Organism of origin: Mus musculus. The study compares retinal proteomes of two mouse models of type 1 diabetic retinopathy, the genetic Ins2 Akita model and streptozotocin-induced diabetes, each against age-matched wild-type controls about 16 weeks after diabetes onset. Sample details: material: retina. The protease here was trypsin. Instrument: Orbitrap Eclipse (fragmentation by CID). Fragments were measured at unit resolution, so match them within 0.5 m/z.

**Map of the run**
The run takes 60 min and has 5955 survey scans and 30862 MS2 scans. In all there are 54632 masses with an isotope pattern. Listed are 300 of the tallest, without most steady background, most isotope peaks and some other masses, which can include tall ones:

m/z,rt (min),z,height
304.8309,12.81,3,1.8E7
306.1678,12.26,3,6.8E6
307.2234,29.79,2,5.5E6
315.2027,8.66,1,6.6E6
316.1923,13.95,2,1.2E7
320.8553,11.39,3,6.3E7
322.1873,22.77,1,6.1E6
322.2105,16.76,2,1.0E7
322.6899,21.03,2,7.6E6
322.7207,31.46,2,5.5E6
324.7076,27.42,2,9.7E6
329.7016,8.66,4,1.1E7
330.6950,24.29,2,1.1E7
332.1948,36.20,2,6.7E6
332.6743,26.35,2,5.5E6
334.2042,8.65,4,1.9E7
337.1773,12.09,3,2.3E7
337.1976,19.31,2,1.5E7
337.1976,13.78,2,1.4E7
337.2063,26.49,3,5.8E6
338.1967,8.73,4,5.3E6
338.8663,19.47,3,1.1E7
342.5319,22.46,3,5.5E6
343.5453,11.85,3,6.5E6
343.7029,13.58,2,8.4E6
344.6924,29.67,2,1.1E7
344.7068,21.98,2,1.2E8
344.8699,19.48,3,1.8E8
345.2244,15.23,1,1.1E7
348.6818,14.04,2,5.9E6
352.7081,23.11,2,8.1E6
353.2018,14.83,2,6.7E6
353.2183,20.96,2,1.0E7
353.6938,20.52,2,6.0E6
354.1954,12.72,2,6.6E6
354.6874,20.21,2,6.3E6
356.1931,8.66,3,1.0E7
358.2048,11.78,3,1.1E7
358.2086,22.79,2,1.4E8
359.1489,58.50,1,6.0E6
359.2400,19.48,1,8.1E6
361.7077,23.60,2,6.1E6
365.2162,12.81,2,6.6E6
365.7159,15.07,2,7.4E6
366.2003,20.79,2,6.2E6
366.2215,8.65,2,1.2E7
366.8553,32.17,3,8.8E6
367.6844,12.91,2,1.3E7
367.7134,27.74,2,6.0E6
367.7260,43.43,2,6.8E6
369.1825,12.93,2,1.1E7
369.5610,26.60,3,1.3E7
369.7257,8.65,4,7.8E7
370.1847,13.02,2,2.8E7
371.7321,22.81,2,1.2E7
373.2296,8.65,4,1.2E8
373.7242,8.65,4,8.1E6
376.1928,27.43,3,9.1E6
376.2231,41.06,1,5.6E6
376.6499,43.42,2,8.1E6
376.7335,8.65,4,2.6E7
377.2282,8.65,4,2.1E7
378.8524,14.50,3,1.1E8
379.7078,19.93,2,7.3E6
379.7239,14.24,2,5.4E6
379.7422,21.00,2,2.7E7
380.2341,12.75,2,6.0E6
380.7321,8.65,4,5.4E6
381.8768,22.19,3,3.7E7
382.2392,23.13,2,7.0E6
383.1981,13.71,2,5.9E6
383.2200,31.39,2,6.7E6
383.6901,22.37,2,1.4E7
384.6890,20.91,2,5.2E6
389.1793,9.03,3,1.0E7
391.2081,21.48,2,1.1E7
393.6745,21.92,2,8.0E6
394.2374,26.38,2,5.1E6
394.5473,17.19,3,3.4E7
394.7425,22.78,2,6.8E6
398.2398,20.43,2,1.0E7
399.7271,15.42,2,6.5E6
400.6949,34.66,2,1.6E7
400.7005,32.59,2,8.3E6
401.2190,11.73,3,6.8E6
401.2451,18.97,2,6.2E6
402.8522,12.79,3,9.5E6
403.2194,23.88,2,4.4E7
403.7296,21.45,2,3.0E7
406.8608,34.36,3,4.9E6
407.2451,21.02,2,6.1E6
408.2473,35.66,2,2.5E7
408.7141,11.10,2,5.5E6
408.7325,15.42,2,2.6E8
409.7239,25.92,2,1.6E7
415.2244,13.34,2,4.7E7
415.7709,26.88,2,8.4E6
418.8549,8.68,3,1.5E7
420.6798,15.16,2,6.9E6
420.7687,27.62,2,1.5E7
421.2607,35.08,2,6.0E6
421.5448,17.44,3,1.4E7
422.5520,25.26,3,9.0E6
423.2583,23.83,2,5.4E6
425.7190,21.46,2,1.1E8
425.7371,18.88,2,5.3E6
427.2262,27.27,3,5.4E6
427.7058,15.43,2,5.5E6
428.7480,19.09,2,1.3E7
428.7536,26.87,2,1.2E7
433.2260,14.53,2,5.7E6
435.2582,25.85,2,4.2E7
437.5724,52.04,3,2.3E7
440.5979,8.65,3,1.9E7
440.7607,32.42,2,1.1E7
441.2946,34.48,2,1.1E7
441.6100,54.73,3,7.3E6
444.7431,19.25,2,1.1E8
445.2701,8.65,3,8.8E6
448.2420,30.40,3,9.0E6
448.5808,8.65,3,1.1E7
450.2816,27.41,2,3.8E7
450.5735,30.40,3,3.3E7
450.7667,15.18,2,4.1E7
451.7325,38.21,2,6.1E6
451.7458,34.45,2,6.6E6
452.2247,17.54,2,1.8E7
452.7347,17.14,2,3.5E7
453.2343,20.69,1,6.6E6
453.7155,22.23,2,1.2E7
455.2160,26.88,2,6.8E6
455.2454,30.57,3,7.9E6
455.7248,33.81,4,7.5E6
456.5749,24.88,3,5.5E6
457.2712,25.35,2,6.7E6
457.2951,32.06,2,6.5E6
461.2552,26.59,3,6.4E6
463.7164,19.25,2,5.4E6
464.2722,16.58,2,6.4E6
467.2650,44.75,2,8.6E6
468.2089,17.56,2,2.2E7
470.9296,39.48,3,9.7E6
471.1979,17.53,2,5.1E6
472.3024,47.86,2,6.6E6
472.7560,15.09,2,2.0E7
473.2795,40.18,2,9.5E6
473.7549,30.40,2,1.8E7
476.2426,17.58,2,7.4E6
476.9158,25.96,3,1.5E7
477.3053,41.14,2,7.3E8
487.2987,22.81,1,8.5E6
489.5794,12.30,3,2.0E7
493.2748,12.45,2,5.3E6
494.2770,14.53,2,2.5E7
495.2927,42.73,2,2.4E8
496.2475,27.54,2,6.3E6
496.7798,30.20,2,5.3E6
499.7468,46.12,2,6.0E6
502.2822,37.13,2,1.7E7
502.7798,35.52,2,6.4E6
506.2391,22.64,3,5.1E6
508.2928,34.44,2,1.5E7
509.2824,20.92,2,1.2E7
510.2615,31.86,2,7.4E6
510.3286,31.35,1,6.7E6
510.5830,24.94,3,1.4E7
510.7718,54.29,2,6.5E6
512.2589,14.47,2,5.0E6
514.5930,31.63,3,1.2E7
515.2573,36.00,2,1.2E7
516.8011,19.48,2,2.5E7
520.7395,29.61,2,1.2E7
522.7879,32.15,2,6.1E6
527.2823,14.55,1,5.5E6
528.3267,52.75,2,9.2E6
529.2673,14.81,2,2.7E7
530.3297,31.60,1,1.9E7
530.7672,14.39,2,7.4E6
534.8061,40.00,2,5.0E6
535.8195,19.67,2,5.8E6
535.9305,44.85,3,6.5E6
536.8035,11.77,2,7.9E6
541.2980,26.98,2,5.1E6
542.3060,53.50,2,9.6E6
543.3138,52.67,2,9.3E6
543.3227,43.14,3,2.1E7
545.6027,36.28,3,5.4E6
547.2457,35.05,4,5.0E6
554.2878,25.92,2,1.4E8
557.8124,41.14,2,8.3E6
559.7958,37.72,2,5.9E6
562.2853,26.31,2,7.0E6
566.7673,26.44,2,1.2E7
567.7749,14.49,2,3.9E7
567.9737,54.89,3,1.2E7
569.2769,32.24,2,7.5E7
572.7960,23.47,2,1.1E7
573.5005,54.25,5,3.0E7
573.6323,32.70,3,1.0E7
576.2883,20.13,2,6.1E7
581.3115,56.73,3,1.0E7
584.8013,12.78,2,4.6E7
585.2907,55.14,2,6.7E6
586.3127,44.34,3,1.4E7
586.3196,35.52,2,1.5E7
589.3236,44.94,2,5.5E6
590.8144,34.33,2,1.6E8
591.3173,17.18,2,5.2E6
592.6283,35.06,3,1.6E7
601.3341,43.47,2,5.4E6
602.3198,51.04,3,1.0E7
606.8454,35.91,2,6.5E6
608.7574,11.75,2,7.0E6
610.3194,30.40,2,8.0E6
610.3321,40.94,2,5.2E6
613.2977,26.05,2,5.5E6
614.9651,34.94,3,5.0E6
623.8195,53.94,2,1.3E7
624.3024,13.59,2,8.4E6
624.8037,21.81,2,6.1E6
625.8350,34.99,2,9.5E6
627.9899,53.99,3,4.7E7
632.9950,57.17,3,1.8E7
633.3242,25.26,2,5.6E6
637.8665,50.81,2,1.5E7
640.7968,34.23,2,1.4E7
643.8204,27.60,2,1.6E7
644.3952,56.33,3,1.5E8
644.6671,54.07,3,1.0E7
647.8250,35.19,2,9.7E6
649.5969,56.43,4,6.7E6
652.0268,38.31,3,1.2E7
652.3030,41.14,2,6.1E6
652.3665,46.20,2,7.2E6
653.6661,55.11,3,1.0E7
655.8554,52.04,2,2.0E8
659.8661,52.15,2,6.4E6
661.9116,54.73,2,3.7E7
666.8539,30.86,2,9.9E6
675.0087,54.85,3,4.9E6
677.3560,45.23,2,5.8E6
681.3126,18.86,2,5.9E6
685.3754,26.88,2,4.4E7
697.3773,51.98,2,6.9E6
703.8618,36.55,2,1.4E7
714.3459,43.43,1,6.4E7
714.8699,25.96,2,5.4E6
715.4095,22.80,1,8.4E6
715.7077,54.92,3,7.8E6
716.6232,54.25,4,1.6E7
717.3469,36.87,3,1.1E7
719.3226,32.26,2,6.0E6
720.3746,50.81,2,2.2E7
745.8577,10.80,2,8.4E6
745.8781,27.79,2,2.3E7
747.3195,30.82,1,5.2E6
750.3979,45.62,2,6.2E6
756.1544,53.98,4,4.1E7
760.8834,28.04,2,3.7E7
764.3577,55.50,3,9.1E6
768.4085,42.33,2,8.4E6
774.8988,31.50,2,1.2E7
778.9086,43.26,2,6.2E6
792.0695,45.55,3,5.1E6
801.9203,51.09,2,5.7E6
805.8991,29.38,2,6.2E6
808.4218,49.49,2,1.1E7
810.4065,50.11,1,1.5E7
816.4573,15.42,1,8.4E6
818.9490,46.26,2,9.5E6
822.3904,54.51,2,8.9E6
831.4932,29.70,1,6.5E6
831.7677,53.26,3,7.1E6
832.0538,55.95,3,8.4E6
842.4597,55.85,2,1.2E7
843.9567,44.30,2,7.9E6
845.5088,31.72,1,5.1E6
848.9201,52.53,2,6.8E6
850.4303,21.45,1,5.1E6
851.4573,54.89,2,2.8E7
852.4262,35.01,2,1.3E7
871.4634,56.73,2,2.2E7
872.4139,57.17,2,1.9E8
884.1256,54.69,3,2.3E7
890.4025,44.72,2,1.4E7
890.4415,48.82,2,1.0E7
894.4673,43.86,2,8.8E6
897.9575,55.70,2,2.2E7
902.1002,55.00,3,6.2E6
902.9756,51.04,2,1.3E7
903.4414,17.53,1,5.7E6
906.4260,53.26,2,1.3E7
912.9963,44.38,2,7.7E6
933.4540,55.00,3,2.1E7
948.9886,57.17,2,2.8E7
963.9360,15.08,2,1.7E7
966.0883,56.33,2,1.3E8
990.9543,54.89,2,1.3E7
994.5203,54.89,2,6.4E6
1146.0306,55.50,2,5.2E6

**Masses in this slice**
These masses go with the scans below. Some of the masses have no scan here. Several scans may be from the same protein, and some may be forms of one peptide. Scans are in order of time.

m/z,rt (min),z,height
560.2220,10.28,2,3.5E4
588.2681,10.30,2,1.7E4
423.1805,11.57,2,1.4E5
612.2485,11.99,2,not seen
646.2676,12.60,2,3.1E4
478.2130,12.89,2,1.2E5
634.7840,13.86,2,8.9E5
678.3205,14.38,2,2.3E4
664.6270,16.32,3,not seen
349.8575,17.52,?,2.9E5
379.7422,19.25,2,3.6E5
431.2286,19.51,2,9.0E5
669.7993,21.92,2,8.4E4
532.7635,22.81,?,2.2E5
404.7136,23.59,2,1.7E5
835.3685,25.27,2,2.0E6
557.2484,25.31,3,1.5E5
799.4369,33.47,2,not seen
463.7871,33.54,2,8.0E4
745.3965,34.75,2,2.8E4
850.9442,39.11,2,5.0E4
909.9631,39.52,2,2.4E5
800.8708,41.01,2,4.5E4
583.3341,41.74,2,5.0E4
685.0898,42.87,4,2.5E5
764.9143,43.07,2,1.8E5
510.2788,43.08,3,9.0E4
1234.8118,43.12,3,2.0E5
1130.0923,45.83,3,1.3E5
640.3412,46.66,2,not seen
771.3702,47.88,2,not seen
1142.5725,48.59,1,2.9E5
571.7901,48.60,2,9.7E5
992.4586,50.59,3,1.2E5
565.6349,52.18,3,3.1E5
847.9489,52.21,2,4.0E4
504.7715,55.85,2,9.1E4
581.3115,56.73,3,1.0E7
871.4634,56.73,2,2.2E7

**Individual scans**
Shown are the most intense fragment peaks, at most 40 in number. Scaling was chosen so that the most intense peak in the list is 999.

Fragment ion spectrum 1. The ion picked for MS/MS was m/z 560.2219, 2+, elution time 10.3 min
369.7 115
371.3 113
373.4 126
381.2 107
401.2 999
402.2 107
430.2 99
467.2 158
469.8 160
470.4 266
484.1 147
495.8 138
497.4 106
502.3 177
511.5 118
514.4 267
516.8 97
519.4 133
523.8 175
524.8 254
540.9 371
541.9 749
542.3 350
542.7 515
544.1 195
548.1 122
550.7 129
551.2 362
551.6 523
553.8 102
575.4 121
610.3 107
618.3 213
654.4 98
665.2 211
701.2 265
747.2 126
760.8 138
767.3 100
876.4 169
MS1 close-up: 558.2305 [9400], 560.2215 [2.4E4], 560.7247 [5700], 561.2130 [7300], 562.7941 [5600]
Annotation:
* 401.2 = y3
* 618.3 = y5
* 747.2 = y6
* 876.4 = y7
* 495.8 = y8^2+
* 502.3 = b4
* 484.1 = b4-H2O
* 701.2 = b6-H2O
* 551.6 = precursor-H2O^2+
* 402.2 = y3 isotope
Peptide call: ENEEGC[Carbamidomethyl]PER - 99%
Source protein: 17S U2 SnRNP complex component HTATSF1 (Htatsf1, Q8BGC0)

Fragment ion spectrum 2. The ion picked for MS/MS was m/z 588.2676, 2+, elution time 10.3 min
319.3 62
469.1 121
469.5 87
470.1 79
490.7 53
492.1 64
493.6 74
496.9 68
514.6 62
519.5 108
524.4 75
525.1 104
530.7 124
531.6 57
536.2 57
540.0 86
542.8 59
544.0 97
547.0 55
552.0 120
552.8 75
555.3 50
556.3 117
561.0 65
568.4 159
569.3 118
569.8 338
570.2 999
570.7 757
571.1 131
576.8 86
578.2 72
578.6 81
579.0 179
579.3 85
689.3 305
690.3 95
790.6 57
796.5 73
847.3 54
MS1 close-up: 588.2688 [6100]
Annotation:
* 319.3 = y3
* 689.3 = y7
* 847.3 = y9
* 469.1 = b5-H2O
* 556.3 = a6
* 579.3 = precursor-H2O^2+
* 690.3 = y7 isotope
Peptide call: EQAGTPASDGSR - 90%
Source protein: Junction-mediating and -regulatory protein (Jmy, Q9QXM1)

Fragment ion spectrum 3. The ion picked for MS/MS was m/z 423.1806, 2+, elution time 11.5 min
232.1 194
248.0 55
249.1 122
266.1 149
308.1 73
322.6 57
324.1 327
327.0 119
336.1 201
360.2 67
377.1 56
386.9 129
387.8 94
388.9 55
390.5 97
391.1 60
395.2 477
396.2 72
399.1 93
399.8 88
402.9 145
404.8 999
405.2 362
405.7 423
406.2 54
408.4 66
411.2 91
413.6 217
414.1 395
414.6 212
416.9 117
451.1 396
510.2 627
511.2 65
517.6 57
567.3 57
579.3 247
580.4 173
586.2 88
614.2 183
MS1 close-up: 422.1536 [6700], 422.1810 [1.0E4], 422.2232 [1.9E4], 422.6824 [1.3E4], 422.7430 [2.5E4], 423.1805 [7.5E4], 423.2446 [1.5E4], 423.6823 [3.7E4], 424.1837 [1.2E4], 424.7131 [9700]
Annotation:
* 232.1 = y2
* 395.2 = y3
* 510.2 = y4
* 324.1 = y5^2+
* 336.1 = b3
* 451.1 = b4
* 614.2 = b5
* 377.1 = y3-H2O
* 308.1 = a3
* 586.2 = a5
* 414.1 = precursor-H2O^2+
* 396.2 = y3 isotope
* 511.2 = y4 isotope
Peptide call: [Gln->pyro-Glu]-QSHDYGR - 95%
Source protein: Aldehyde dehydrogenase, dimeric NADP-preferring (Aldh3a1, P47739)

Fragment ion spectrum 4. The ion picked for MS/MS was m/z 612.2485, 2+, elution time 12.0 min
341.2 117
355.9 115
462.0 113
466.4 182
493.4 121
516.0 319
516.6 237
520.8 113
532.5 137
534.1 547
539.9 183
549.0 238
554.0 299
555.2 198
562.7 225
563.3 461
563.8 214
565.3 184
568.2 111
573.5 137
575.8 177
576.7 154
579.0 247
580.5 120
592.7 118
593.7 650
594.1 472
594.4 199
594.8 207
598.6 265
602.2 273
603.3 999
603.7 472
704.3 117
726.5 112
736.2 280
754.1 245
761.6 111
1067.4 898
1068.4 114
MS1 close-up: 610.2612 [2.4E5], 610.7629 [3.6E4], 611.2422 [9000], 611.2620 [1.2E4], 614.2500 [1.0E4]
Annotation:
* 736.2 = y6
* 1067.4 = y9
* 534.1 = y9^2+
* 704.3 = b7
* 341.2 = b4-H2O
* 1068.4 = y9 isotope
Peptide call: GVSDEDTDEEK - 90%
Source protein: Rab GTPase-activating protein 1 (Rabgap1, A2AWA9)

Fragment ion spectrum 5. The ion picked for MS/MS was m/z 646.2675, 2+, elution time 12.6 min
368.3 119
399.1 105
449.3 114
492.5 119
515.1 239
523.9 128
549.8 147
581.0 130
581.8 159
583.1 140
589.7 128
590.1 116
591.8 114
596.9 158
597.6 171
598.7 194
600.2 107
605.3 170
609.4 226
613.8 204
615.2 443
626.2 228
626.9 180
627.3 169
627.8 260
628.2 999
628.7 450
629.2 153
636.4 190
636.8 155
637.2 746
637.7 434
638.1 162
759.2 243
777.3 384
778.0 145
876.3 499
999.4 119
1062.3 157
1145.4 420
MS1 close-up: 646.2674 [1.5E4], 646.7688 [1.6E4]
Annotation:
* 777.3 = y6
* 876.3 = y7
* 1062.3 = y9
* 515.1 = b5
* 759.2 = b7
* 1145.4 = b10
* 399.1 = b4-NH3
* 626.2 = b6-H2O
* 999.4 = b9-NH3
* 637.2 = precursor-H2O^2+
Peptide call: DNGEVEDQEEK - 99%
Source protein: SRSF protein kinase 2 (Srpk2, O54781)

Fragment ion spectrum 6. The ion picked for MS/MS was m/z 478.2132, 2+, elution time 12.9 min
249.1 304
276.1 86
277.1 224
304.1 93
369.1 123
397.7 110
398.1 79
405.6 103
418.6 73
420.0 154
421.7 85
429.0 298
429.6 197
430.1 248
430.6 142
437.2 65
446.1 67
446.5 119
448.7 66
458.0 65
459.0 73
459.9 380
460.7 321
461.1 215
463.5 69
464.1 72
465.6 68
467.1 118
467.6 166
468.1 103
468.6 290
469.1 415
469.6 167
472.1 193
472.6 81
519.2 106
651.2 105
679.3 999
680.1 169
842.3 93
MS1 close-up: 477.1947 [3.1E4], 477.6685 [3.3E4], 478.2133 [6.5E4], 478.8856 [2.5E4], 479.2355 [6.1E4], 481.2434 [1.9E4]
Annotation:
* 276.1 = y2
* 519.2 = y4
* 679.3 = y5
* 842.3 = y6
* 421.7 = y6^2+
* 277.1 = b2
* 437.2 = b3
* 249.1 = a2
* 469.1 = precursor-H2O^2+
Peptide call: LYC[Carbamidomethyl]ENEK - 95%
Source protein: Isoleucine--tRNA ligase, mitochondrial (Iars2, Q8BIJ6)

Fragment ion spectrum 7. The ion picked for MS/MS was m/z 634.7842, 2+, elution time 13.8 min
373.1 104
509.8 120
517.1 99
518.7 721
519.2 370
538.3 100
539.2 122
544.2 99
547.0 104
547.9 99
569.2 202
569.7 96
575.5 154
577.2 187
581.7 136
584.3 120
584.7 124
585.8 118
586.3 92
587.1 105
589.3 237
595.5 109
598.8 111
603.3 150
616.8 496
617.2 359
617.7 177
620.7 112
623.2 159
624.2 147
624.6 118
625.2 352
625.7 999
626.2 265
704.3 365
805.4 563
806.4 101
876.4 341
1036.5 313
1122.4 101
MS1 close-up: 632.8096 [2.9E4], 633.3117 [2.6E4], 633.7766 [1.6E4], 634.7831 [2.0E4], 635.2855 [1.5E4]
Annotation:
* 589.3 = y5
* 704.3 = y6
* 805.4 = y7
* 876.4 = y8
* 1036.5 = y9
* 518.7 = y9^2+
* 569.2 = y10^2+
* 1122.4 = b10
* 625.7 = precursor-H2O^2+
* 806.4 = y7 isotope
Peptide call: MTC[Carbamidomethyl]ATDTQNVK - 99%
Source protein: Guanine nucleotide-binding protein G(t) subunit alpha-1 (Gnat1, P20612) (or a close relative)

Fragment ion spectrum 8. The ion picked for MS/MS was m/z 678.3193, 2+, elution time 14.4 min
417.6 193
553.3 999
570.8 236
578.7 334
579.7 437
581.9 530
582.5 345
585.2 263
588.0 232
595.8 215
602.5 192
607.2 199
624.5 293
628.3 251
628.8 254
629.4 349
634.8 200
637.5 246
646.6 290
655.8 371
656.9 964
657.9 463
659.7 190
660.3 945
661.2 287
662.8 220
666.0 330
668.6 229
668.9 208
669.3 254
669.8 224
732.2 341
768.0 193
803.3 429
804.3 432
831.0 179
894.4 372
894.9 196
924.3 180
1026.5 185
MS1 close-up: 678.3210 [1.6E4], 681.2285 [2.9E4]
Annotation:
* 553.3 = y5
* 624.5 = y6
* 1026.5 = y10
* 578.7 = y11^2+
* 732.2 = b7
* 803.3 = b8
* 607.2 = y6-NH3
* 669.3 = precursor-H2O^2+
Peptide call: AEETETAAPPPDK - 90%
Source protein: Serine/threonine-protein phosphatase 4 regulatory subunit 2 (Ppp4r2, Q0VGB7)

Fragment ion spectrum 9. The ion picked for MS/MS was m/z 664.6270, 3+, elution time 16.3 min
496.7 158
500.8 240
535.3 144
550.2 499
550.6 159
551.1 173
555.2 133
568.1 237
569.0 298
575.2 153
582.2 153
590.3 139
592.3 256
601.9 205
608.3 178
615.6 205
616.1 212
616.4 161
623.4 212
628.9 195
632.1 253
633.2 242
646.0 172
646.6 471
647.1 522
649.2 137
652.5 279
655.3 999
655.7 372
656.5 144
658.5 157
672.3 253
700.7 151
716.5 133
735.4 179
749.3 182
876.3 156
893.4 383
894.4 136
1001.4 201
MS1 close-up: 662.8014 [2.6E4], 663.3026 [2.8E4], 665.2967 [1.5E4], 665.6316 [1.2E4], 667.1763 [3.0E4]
Annotation:
* 592.3 = y5
* 649.2 = y6
* 893.4 = y8
* 496.7 = y9^2+
* 582.2 = y11^2+
* 646.6 = y12^2+
* 500.8 = b9^2+
* 550.2 = b10^2+
* 672.3 = b12^2+
* 575.2 = y5-NH3
* 876.3 = y8-NH3
* 555.2 = b5-H2O
* 894.4 = y8 isotope
Peptide call: KEEGEQEVAVDEGSDENK - 90%
Source protein: High mobility group nucleosome-binding domain-containing protein 5 (Hmgn5, Q9JL35)

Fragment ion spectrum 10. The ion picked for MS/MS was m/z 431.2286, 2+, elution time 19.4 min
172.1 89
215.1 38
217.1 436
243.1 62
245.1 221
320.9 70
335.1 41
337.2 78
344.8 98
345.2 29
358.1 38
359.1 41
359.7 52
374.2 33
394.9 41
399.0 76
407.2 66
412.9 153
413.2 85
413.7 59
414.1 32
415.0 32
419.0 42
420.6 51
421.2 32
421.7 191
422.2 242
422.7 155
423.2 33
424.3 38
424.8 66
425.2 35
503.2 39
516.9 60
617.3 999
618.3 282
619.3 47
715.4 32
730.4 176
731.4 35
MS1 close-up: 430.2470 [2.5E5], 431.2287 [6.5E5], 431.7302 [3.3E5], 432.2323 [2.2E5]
Annotation:
* 374.2 = y3
* 503.2 = y4
* 617.3 = y5
* 730.4 = y6
* 245.1 = b2
* 359.1 = b3
* 715.4 = b6
* 217.1 = a2
* 422.2 = precursor-H2O^2+
* 618.3 = y5 isotope
* 731.4 = y6 isotope
Peptide call: MINENLK - 98%
Source protein: Aldehyde dehydrogenase, dimeric NADP-preferring (Aldh3a1, P47739)

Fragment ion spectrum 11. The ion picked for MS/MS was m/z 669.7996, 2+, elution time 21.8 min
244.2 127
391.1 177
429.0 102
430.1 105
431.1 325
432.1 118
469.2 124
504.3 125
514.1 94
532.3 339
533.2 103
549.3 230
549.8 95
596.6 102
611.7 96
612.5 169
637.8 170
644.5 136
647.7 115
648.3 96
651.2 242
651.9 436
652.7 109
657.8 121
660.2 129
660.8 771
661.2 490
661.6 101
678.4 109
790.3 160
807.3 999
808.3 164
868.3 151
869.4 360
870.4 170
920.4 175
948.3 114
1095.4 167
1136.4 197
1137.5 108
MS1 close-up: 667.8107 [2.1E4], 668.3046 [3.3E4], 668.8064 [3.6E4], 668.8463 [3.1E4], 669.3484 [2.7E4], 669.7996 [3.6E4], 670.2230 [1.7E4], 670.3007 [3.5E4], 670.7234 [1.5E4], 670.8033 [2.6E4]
Annotation:
* 244.2 = y2
* 391.1 = y3
* 549.3 = y5
* 678.4 = y6
* 807.3 = y7
* 920.4 = y8
* 1136.4 = y10
* 532.3 = b5
* 790.3 = b7
* 948.3 = b9
* 1095.4 = b10
* 504.3 = a5
* 660.8 = precursor-H2O^2+
* 533.2 = b5 isotope
* 808.3 = y7 isotope
* 1137.5 = y10 isotope
Peptide call: MADTIEEGTM[Oxidation]PK - 99%
Source protein: Guanine nucleotide-binding protein G(t) subunit alpha-1 (Gnat1, P20612)

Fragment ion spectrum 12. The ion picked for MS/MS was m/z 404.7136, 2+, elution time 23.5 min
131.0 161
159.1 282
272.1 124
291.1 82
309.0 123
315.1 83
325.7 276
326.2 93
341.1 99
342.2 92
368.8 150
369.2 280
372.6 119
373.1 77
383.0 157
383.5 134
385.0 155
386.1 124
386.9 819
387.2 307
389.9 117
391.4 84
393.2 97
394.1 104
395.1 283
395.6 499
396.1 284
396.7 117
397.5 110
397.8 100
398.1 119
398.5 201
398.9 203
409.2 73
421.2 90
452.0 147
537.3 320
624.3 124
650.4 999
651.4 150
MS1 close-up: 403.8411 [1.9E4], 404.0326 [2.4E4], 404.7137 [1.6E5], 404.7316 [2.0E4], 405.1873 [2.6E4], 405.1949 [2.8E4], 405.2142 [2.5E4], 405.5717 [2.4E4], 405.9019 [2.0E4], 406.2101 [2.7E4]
Annotation:
* 409.2 = y3
* 537.3 = y4
* 650.4 = y5
* 325.7 = y5^2+
* 159.1 = b2
* 272.1 = b3
* 131.0 = a2
* 395.6 = precursor-H2O^2+
* 651.4 = y5 isotope
Peptide call: SALQFDK - 80%
Source protein: Rootletin (Crocc, Q8CJ40), if the peptide is right

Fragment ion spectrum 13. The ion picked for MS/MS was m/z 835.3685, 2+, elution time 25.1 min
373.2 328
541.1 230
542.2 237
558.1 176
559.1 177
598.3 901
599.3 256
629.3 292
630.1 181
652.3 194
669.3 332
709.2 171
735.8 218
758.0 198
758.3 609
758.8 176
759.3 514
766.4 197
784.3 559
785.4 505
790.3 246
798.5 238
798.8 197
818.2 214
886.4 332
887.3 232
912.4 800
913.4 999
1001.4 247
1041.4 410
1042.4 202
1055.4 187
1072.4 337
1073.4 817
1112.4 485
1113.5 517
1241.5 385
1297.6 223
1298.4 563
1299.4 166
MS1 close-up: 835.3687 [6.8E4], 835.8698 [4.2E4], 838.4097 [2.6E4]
Annotation:
* 373.2 = y4
* 598.3 = y7
* 669.3 = y8
* 784.3 = y9
* 912.4 = y11
* 1041.4 = y12
* 1112.4 = y13
* 1241.5 = y14
* 558.1 = b5
* 629.3 = b6
* 758.3 = b7
* 886.4 = b9
* 1001.4 = b10
* 1072.4 = b11
* 1297.6 = b14
* 652.3 = y8-NH3
* 1055.4 = b11-NH3
* 541.1 = b5-NH3 or y6
* 599.3 = y7 isotope
* 887.3 = b9 isotope
* 1042.4 = y12 isotope
Peptide call: SNQVEAEGADAGPAPEAG - 99%
Source protein: Peripherin-2 (Prph2, P15499)

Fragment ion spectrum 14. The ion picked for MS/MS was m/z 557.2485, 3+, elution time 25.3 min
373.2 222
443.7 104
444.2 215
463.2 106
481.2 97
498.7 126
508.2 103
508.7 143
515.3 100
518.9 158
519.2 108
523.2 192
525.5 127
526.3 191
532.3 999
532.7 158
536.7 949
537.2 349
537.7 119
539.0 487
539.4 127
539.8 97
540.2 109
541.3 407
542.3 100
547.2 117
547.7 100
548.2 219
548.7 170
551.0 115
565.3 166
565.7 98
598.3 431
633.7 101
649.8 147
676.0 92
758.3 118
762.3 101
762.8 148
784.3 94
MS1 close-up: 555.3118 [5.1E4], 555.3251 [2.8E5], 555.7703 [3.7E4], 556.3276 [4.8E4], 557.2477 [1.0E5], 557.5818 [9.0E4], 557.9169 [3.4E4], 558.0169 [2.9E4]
Same neutral mass as scan 13, in a different charge state and at about the same time. Recurring here: that scan's b7, y4, y7 and y9.
Annotation:
* 373.2 = y4
* 444.2 = y5
* 541.3 = y6
* 598.3 = y7
* 784.3 = y9
* 758.3 = b7
* 443.7 = b9^2+
* 536.7 = b11^2+
* 565.3 = b12^2+
* 762.3 = b16^2+
* 542.3 = y6 isotope
Peptide call: SNQVEAEGADAGPAPEAG - 90%
Source protein: Peripherin-2 (Prph2, P15499)

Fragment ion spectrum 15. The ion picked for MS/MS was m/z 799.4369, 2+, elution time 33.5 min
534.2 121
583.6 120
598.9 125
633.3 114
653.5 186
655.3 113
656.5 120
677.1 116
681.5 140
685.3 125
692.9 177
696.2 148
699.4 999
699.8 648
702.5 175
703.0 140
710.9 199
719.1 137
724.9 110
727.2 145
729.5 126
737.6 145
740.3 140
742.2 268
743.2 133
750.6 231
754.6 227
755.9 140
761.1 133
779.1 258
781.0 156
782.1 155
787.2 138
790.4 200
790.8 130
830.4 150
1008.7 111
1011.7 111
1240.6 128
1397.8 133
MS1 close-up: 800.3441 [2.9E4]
Annotation:
* 656.5 = b6
* 1240.6 = b11
* 790.4 = precursor-H2O^2+
Peptide call: QDSLVINLNRSNPK - 55%; else TVPEELVKPEELSK - 5%
Source protein: FACT complex subunit SPT16 (Supt16h, Q920B9), if the peptide is right

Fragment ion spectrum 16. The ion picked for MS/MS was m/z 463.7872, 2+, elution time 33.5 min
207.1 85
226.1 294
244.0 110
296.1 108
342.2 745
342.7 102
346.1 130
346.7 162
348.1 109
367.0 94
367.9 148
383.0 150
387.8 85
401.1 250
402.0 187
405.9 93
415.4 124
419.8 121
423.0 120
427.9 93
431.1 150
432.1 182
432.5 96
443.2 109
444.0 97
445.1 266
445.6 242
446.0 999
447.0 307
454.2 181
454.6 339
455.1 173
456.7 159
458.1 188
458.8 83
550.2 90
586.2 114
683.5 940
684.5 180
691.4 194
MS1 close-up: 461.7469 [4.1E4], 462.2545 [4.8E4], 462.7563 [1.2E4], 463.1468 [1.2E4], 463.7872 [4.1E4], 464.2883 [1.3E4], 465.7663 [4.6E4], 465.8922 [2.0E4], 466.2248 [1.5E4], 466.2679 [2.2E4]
Annotation:
* 683.5 = y6
* 226.1 = b3-H2O or y2-H2O
* 244.0 = b3 or y2
* 342.2 = y6^2+ or b7^2+
* 454.6 = precursor-H2O^2+
* 684.5 = y6 isotope
Peptide call: VGSKIPTPK - 30%; else GSVPIVNLK - 15%
Source protein: Centrosomal protein of 104 kDa (Cep104, Q80V31), if the peptide is right

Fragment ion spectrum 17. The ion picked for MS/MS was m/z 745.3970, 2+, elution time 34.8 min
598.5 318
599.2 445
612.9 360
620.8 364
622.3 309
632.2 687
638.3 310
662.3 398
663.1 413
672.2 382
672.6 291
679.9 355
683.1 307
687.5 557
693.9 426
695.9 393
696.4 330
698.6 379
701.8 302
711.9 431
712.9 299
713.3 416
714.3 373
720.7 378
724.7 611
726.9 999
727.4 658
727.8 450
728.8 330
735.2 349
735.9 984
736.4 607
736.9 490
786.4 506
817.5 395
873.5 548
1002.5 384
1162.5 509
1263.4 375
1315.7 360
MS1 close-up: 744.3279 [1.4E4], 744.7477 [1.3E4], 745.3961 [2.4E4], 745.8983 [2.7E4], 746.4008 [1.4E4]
Annotation:
* 786.4 = y7
* 873.5 = y8
* 1162.5 = y11
* 1263.4 = y12
* 817.5 = b8
* 1002.5 = b10
* 1315.7 = b13
* 599.2 = b6-H2O
* 736.4 = precursor-H2O^2+
Peptide call: IITDSSSLNAEAIR - 99%
Source protein: Spectrin beta chain, non-erythrocytic 1 (Sptbn1, Q62261)

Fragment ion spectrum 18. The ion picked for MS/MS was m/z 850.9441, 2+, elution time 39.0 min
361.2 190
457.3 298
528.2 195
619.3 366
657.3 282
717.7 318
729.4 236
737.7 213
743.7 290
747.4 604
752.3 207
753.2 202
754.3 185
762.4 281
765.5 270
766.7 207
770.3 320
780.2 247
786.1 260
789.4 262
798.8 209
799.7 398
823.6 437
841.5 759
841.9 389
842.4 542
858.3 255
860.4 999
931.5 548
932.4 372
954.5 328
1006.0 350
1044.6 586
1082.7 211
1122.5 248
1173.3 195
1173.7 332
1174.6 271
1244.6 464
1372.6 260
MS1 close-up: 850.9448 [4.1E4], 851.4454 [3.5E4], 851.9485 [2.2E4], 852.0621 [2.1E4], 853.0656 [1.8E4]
Annotation:
* 361.2 = y3
* 619.3 = y5
* 747.4 = y6
* 860.4 = y7
* 931.5 = y8
* 1044.6 = y9
* 1173.7 = y10
* 1244.6 = y11
* 1372.6 = y12
* 457.3 = b5
* 528.2 = b6
* 657.3 = b7
* 770.3 = b8
* 841.5 = b9
* 954.5 = b10
* 1082.7 = b11
* 729.4 = y6-H2O
* 752.3 = b8-H2O
* 841.9 = precursor-H2O^2+
* 932.4 = y8 isotope
* 1174.6 = y10 isotope
Peptide call: LSGAQAELALQEESVR - 99%
Source protein: Rootletin (Crocc, Q8CJ40)

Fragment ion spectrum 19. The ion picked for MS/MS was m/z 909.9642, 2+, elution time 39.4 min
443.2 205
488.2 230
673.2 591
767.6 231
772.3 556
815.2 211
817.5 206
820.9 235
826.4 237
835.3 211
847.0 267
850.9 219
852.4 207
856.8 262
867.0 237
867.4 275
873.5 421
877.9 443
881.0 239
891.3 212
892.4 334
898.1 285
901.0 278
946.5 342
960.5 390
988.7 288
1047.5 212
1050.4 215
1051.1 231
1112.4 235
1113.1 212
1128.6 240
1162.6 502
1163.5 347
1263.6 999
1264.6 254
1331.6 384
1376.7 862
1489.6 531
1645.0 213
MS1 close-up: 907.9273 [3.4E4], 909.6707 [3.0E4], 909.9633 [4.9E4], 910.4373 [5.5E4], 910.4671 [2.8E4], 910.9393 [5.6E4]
Against scan 17, this peptide measures about 329.13 Da heavier. The peaks in common include that scan's y8, y11 and y12. Shifted by that mass: that scan's b10 to 1331.6 (b13 here), b13 to 1645.0 (b16 here).
Annotation:
* 488.2 = y4
* 673.2 = y6
* 873.5 = y8
* 960.5 = y9
* 1047.5 = y10
* 1162.6 = y11
* 1263.6 = y12
* 1376.7 = y13
* 1489.6 = y14
* 443.2 = b4
* 772.3 = b7
* 946.5 = b9
* 1331.6 = b13
* 1645.0 = b16
* 1128.6 = b11-H2O
* 901.0 = precursor-H2O^2+
* 1163.5 = y11 isotope
* 1264.6 = y12 isotope
Peptide call: SQNIITDSSSLNAEAIR - 99%
Source protein: Spectrin beta chain, non-erythrocytic 1 (Sptbn1, Q62261)

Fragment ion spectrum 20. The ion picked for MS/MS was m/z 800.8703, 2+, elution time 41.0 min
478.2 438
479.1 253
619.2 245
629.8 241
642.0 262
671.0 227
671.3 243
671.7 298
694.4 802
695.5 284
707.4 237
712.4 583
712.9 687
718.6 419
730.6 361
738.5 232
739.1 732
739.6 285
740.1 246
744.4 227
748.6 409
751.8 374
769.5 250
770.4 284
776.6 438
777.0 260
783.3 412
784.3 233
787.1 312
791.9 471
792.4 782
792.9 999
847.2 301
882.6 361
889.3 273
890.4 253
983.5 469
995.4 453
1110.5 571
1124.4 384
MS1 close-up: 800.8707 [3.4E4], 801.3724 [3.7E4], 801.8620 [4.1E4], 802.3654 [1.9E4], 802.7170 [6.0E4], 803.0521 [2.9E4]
Annotation:
* 478.2 = y4
* 694.4 = y6
* 995.4 = y9
* 707.4 = b7
* 889.3 = b9-H2O
* 791.9 = precursor-H2O^2+
* 695.5 = y6 isotope
Peptide call: GISCMNTTVSESPFK - 55%
Source protein: Inorganic pyrophosphatase (Ppa1, Q9D819), if the peptide is right

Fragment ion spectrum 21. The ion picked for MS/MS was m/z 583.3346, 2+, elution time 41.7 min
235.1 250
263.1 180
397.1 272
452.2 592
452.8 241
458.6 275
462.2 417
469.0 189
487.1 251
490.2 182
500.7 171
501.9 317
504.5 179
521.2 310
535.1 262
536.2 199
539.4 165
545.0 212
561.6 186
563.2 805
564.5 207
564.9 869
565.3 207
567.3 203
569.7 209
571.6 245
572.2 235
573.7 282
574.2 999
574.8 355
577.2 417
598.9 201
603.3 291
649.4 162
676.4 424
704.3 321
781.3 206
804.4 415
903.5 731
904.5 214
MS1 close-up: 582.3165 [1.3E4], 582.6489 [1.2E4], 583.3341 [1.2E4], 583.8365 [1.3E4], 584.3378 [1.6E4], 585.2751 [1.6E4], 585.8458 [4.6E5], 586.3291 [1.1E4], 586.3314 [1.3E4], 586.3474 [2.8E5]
Annotation:
* 462.2 = y4
* 563.2 = y5
* 676.4 = y6
* 804.4 = y7
* 903.5 = y8
* 452.2 = y8^2+
* 501.9 = y9^2+
* 263.1 = b2
* 490.2 = b4
* 603.3 = b5
* 704.3 = b6
* 235.1 = a2
* 574.2 = precursor-H2O^2+
* 904.5 = y8 isotope
Peptide call: YVVQITPAFK - 99%
Source protein: Putative nucleotidyltransferase MAB21L1 (Mab21l1, O70299) (or a close relative)

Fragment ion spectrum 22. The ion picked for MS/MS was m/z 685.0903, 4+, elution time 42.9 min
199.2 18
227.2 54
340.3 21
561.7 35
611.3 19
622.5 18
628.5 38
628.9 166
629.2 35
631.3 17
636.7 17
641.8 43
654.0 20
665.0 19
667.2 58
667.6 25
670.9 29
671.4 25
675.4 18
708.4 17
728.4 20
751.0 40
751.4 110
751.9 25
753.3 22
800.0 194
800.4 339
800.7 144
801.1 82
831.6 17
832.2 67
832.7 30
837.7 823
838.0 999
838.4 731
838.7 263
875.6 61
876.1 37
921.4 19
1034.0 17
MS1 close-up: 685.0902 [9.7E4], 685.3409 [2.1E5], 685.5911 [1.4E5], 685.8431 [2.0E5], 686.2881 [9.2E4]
Annotation:
* 671.4 = y6
* 876.1 = y16^2+
* 751.4 = y20^3+
* 800.4 = y21^3+
* 838.0 = y22^3+
* 875.6 = y23^3+
* 227.2 = b2
* 340.3 = b3
* 670.9 = b17^3+
Peptide call: IIIFEQENFQGHSHELSGPCPNLK - 90%
Source protein: Beta-crystallin B2 (Crybb2, P62696)

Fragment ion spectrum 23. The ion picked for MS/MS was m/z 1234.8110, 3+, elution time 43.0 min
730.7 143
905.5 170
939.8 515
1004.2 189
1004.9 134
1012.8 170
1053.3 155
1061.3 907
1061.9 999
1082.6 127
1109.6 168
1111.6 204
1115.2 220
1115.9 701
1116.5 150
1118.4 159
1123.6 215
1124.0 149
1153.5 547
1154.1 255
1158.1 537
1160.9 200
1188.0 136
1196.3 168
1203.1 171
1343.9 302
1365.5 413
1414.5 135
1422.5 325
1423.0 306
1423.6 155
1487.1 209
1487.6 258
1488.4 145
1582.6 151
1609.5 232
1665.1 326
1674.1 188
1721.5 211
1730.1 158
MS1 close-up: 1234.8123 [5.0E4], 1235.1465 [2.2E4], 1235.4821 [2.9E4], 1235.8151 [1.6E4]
Annotation:
* 939.8 = y16^2+
* 1004.2 = y17^2+
* 1061.3 = y18^2+
* 1365.5 = y23^2+
* 1422.5 = y24^2+
* 1487.1 = y25^2+
* 1609.5 = y27^2+
* 1115.9 = y28^3+
* 1730.1 = y29^2+
* 1153.5 = y29^3+
Peptide call: DEIQDEEDDDDYVDEGEEEEEEEEEGLRGEK - 90%
Source protein: Acidic leucine-rich nuclear phosphoprotein 32 family member E (Anp32e, P97822)

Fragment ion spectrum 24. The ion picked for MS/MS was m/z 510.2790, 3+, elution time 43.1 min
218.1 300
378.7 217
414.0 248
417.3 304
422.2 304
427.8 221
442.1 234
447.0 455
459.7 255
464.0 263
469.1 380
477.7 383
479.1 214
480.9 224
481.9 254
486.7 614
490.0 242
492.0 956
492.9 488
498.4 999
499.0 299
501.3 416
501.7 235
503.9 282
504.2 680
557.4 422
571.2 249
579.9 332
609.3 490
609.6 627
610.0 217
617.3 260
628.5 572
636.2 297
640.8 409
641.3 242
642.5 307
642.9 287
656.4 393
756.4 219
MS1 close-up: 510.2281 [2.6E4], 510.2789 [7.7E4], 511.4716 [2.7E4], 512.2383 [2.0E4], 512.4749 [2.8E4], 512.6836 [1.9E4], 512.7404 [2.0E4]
Annotation:
* 218.1 = y2
* 557.4 = y5
* 628.5 = y6
* 756.4 = y7
* 422.2 = y8^2+
* 579.9 = y11^2+
* 636.2 = y12^2+
* 571.2 = b5
* 486.7 = b9^2+
* 656.4 = b12^2+
Peptide call: EQLEADSQALLLAK - 99%
Source protein: Rootletin (Crocc, Q8CJ40)

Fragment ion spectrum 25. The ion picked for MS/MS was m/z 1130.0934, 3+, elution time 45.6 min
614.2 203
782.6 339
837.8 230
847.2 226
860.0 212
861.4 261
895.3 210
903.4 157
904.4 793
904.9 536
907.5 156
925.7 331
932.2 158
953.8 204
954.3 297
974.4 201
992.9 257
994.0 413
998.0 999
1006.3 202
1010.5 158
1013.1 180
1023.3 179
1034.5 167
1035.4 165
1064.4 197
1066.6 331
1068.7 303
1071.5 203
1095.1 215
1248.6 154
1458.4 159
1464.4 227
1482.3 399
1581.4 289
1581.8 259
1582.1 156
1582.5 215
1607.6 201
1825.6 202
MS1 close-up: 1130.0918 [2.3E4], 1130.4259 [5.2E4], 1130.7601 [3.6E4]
Against scan 23, this peptide measures about 314.15 Da lighter. Moved by the same mass, divided by the ion's charge: that scan's y16^2+ to 782.6 (y13^2+ here), y17^2+ to 847.2 (y14^2+ here), y18^2+ to 904.4 (y15^2+ here).
Annotation:
* 861.4 = y7
* 1248.6 = y10
* 782.6 = y13^2+
* 847.2 = y14^2+
* 904.4 = y15^2+
* 954.3 = y16^2+
* 974.4 = b8
* 1482.3 = b12
* 1581.4 = b13
* 1825.6 = b15
* 1006.3 = b17^2+
* 1458.4 = b24^2+
* 1607.6 = b27^2+
* 837.8 = y14-H2O^2+
* 895.3 = y15-H2O^2+
* 1464.4 = b12-H2O
Peptide call: DEIQDEEDDDDYVDEGEEEEEEEEEGLR - 90%
Source protein: Acidic leucine-rich nuclear phosphoprotein 32 family member E (Anp32e, P97822)

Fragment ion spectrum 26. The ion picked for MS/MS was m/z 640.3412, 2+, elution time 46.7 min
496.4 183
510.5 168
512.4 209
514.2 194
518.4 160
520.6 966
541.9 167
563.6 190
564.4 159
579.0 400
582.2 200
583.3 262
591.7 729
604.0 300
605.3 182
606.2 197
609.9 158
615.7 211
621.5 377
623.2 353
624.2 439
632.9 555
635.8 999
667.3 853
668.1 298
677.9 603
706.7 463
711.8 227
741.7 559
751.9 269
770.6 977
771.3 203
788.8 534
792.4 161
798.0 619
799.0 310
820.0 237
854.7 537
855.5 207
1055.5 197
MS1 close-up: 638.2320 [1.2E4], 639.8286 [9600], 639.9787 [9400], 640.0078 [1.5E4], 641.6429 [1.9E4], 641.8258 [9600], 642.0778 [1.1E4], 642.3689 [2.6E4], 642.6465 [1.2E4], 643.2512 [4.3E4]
Annotation: no assignments
Peptide call: no peptide assigned

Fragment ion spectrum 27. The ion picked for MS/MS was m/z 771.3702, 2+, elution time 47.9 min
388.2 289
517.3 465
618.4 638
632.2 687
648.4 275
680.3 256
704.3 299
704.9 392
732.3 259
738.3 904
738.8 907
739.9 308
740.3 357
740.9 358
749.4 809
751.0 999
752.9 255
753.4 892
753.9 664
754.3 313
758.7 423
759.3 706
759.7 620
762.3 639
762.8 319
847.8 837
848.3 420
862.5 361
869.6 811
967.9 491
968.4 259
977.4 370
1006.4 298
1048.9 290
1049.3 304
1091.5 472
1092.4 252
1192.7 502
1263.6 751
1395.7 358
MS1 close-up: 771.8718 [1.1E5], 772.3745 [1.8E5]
Annotation:
* 388.2 = y3
* 517.3 = y4
* 618.4 = y5
* 749.4 = y6
* 862.5 = y7
* 977.4 = y8
* 1091.5 = y9
* 1192.7 = y10
* 1263.6 = y11
* 680.3 = b6
* 1395.7 = b12
* 732.3 = y6-NH3
* 762.3 = precursor-H2O^2+
* 1092.4 = y9 isotope
Peptide call: FMATNDLMTELQK - 99%
Source protein: Cullin-associated NEDD8-dissociated protein 1 (Cand1, Q6ZQ38)

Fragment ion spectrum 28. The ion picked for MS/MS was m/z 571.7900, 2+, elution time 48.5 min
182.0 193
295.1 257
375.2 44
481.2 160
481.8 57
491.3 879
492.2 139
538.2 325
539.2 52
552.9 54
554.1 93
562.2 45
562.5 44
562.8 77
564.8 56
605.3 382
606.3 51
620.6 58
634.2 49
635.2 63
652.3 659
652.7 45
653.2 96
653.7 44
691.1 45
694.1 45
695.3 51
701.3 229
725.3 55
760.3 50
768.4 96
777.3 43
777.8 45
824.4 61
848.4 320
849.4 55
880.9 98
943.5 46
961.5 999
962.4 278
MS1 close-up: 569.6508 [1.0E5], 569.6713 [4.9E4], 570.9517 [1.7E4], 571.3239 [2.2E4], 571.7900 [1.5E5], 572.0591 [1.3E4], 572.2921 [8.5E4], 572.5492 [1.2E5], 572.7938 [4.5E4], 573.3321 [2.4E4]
Annotation:
* 182.0 = y1
* 295.1 = y2
* 491.3 = y4
* 605.3 = y5
* 768.4 = y6
* 375.2 = b4
* 538.2 = b5
* 652.3 = b6
* 848.4 = b8
* 961.5 = b9
* 634.2 = b6-H2O
* 635.2 = b6-NH3
* 943.5 = b9-H2O
* 562.8 = precursor-H2O^2+
* 492.2 = y4 isotope
* 539.2 = b5 isotope
* 606.3 = y5 isotope
* 849.4 = b8 isotope
* 962.4 = b9 isotope
Peptide call: SSSIYNPVIY - 99%
Source protein: Rhodopsin (Rho, P15409)

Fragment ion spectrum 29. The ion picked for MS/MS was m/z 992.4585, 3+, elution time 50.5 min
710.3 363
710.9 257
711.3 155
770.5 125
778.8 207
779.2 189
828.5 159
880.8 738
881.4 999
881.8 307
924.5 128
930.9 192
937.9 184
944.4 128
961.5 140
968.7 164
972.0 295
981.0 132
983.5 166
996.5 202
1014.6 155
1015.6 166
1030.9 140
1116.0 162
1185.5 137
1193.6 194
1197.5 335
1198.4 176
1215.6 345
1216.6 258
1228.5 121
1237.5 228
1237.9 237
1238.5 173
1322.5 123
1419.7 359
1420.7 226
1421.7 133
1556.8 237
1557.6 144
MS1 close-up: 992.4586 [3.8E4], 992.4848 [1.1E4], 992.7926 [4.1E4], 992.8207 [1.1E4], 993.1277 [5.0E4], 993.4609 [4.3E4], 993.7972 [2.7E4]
Annotation:
* 961.5 = y8
* 1193.6 = y10
* 1322.5 = y11
* 1419.7 = y12
* 710.3 = y12^2+
* 881.4 = y15^2+
* 937.9 = y16^2+
* 1030.9 = y18^2+
* 828.5 = b7
* 1014.6 = b9
* 1215.6 = b11
* 1556.8 = b14
* 778.8 = b14^2+
* 1116.0 = b20^2+
* 1237.9 = b22^2+
* 944.4 = y8-NH3
* 996.5 = b9-H2O
* 1197.5 = b11-H2O
* 1228.5 = b22-H2O^2+
* 1198.4 = b11-H2O isotope
* 1216.6 = b11 isotope
* 1420.7 = y12 isotope
* 1557.6 = b14 isotope
Peptide call: YLHTALESVSNPEDPECESEGWLLEK - 90%
Source protein: Peripherin-2 (Prph2, P15499)

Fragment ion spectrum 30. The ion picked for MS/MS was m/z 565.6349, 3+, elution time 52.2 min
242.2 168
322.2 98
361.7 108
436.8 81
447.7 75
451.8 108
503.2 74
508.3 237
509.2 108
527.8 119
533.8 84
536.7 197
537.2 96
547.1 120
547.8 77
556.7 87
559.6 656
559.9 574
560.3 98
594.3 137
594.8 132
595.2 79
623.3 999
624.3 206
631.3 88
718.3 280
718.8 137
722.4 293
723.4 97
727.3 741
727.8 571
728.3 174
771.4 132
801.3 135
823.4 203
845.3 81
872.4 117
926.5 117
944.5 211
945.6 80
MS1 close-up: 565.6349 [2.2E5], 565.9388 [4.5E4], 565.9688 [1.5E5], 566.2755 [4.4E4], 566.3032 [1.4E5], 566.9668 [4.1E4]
Annotation:
* 322.2 = y2
* 508.3 = y3
* 623.3 = y4
* 722.4 = y5
* 361.7 = y5^2+
* 823.4 = y6
* 447.7 = y7^2+
* 727.3 = y12^2+
* 242.2 = b2
* 801.3 = b7
* 872.4 = b8
* 436.8 = b8^2+
* 536.7 = b10^2+
* 594.3 = b11^2+
* 503.2 = y8-H2O^2+
* 718.3 = y12-H2O^2+
* 559.6 = precursor-H2O^3+
* 509.2 = y3 isotope
* 624.3 = y4 isotope
* 723.4 = y5 isotope
Peptide call: LKPGYLEATVDWFR - 99%
Source protein: Inorganic pyrophosphatase (Ppa1, Q9D819)

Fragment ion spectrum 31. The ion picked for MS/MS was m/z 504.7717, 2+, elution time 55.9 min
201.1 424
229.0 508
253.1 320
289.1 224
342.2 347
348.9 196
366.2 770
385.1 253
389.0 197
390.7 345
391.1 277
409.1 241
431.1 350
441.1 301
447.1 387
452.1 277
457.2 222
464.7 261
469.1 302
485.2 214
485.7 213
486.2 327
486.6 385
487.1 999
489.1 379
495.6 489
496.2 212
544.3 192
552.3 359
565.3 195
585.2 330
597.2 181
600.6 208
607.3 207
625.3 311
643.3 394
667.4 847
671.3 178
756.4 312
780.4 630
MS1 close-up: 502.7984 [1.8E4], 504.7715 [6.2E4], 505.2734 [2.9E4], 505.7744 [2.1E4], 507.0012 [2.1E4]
Annotation:
* 253.1 = y2
* 366.2 = y3
* 552.3 = y5
* 667.4 = y6
* 780.4 = y7
* 390.7 = y7^2+
* 229.0 = b2
* 342.2 = b3
* 457.2 = b4
* 544.3 = b5
* 643.3 = b6
* 756.4 = b7
* 625.3 = b6-H2O
* 201.1 = a2
* 495.6 = precursor-H2O^2+
Peptide call: DLLDSVLPH - 99%
Source protein: Cullin-associated NEDD8-dissociated protein 1 (Cand1, Q6ZQ38)

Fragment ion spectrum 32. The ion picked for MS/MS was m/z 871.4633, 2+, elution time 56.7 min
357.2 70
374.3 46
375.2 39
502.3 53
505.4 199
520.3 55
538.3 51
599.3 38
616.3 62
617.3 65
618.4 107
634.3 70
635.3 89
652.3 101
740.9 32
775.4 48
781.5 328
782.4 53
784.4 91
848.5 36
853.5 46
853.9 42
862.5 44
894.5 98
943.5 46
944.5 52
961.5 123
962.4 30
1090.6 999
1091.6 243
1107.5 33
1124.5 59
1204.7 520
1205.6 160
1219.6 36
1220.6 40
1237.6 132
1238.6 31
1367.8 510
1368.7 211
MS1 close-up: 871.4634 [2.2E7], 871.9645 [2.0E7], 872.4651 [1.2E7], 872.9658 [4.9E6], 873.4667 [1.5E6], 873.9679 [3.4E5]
Against scan 28, the neutral mass is about 599.35 Da heavier. Recurring here: that scan's b4, b5, b6, b8 and b9. Moved by the same mass: that scan's y1 to 781.5 (y6 here), y2 to 894.5 (y7 here), y4 to 1090.6 (y9 here), y5 to 1204.7 (y10 here), y6 to 1367.8 (y11 here).
Annotation:
* 374.3 = y3
* 505.4 = y4
* 618.4 = y5
* 781.5 = y6
* 894.5 = y7
* 1090.6 = y9
* 1204.7 = y10
* 1367.8 = y11
* 740.9 = y12^2+
* 784.4 = y13^2+
* 375.2 = b4
* 538.3 = b5
* 652.3 = b6
* 848.5 = b8
* 961.5 = b9
* 1124.5 = b10
* 1237.6 = b11
* 1368.7 = b12
* 775.4 = y13-H2O^2+
* 520.3 = b5-H2O
* 634.3 = b6-H2O
* 635.3 = b6-NH3
* 943.5 = b9-H2O
* 944.5 = b9-NH3
* 1107.5 = b10-NH3
* 1219.6 = b11-H2O
* 1220.6 = b11-NH3
* 862.5 = precursor-H2O^2+
* 782.4 = y6 isotope
* 962.4 = b9 isotope
* 1091.6 = y9 isotope
* 1205.6 = y10 isotope
* 1238.6 = b11 isotope
Peptide call: SSSIYNPVIYIMLNK - 99%
Source protein: Rhodopsin (Rho, P15409)

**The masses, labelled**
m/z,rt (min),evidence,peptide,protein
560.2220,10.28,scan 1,ENEEGC[Carbamidomethyl]PER,Htatsf1
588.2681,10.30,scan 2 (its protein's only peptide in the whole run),EQAGTPASDGSR,Jmy (rests on one peptide)
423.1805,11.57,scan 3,[Gln->pyro-Glu]-QSHDYGR,Aldh3a1
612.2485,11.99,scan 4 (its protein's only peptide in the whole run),GVSDEDTDEEK,Rabgap1 (rests on one peptide)
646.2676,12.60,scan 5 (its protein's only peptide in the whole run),DNGEVEDQEEK,Srpk2 (rests on one peptide)
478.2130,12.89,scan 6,LYC[Carbamidomethyl]ENEK,Iars2
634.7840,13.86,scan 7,MTC[Carbamidomethyl]ATDTQNVK,Gnat1 (or a close relative)
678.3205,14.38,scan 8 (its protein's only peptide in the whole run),AEETETAAPPPDK,Ppp4r2 (rests on one peptide)
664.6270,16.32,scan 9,KEEGEQEVAVDEGSDENK,Hmgn5
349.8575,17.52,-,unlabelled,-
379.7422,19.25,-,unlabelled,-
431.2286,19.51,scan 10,MINENLK,Aldh3a1
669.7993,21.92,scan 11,MADTIEEGTM[Oxidation]PK,Gnat1
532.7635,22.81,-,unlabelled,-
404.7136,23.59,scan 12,SALQFDK (uncertain),"Crocc, if the peptide is right"
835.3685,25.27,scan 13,SNQVEAEGADAGPAPEAG,Prph2
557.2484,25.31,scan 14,SNQVEAEGADAGPAPEAG,Prph2
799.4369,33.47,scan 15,QDSLVINLNRSNPK (uncertain),"Supt16h, if the peptide is right"
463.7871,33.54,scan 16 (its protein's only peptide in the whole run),VGSKIPTPK (only a guess),"Cep104, if the peptide is right (rests on one peptide)"
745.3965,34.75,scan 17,IITDSSSLNAEAIR,Sptbn1
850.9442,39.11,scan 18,LSGAQAELALQEESVR,Crocc
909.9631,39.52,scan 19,SQNIITDSSSLNAEAIR,Sptbn1
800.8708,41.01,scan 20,GISCMNTTVSESPFK (uncertain),"Ppa1, if the peptide is right"
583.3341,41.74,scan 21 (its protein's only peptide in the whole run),YVVQITPAFK,Mab21l1 (or a close relative) (rests on one peptide)
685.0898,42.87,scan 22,IIIFEQENFQGHSHELSGPCPNLK,Crybb2
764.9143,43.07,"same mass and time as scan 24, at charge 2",EQLEADSQALLLAK,Crocc
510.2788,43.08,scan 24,EQLEADSQALLLAK,Crocc
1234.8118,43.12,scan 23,DEIQDEEDDDDYVDEGEEEEEEEEEGLRGEK,Anp32e
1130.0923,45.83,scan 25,DEIQDEEDDDDYVDEGEEEEEEEEEGLR,Anp32e
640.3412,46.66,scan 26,unlabelled,-
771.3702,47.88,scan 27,FMATNDLMTELQK,Cand1
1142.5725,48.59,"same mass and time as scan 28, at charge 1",SSSIYNPVIY,Rho
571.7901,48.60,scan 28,SSSIYNPVIY,Rho
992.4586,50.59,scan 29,YLHTALESVSNPEDPECESEGWLLEK,Prph2
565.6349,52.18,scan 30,LKPGYLEATVDWFR,Ppa1
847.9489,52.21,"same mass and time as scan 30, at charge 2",LKPGYLEATVDWFR,Ppa1
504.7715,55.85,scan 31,DLLDSVLPH,Cand1
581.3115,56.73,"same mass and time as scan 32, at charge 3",SSSIYNPVIYIMLNK,Rho
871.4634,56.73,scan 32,SSSIYNPVIYIMLNK,Rho

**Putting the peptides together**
- Scans 3 and 10: 2 peptides of Aldehyde dehydrogenase, dimeric NADP-preferring (Aldh3a1, P47739). These scans cover residues 36-42 and 278-284 of its 453 residues.
- Scans 7 and 11: 2 peptides of Guanine nucleotide-binding protein G(t) subunit alpha-1 (Gnat1, P20612). These scans cover residues 106-117 and 319-329 of its 350 residues. 1 of the peptides could also come from a close relative.
- Scans 13, 14 and 29: 2 peptides of Peripherin-2 (Prph2, P15499). These scans cover residues 285-310 and 329-346 of its 346 residues.
- Scans 17 and 19: 2 peptides of Spectrin beta chain, non-erythrocytic 1 (Sptbn1, Q62261). These scans cover residues 1548-1564 of its 2363 residues.
- Scans 18 and 24: 2 peptides of Rootletin (Crocc, Q8CJ40). These scans cover residues 929-942 and 1567-1582 of its 2009 residues. Scan 12 may belong here too.
- Scans 23 and 25: 2 peptides of Acidic leucine-rich nuclear phosphoprotein 32 family member E (Anp32e, P97822). These scans cover residues 216-246 of its 260 residues.
- Scans 27 and 31: 2 peptides of Cullin-associated NEDD8-dissociated protein 1 (Cand1, Q6ZQ38). These scans cover residues 24-36 and 1043-1051 of its 1230 residues.
- Scans 28 and 32: 2 peptides of Rhodopsin (Rho, P15409). These scans cover residues 297-311 of its 348 residues.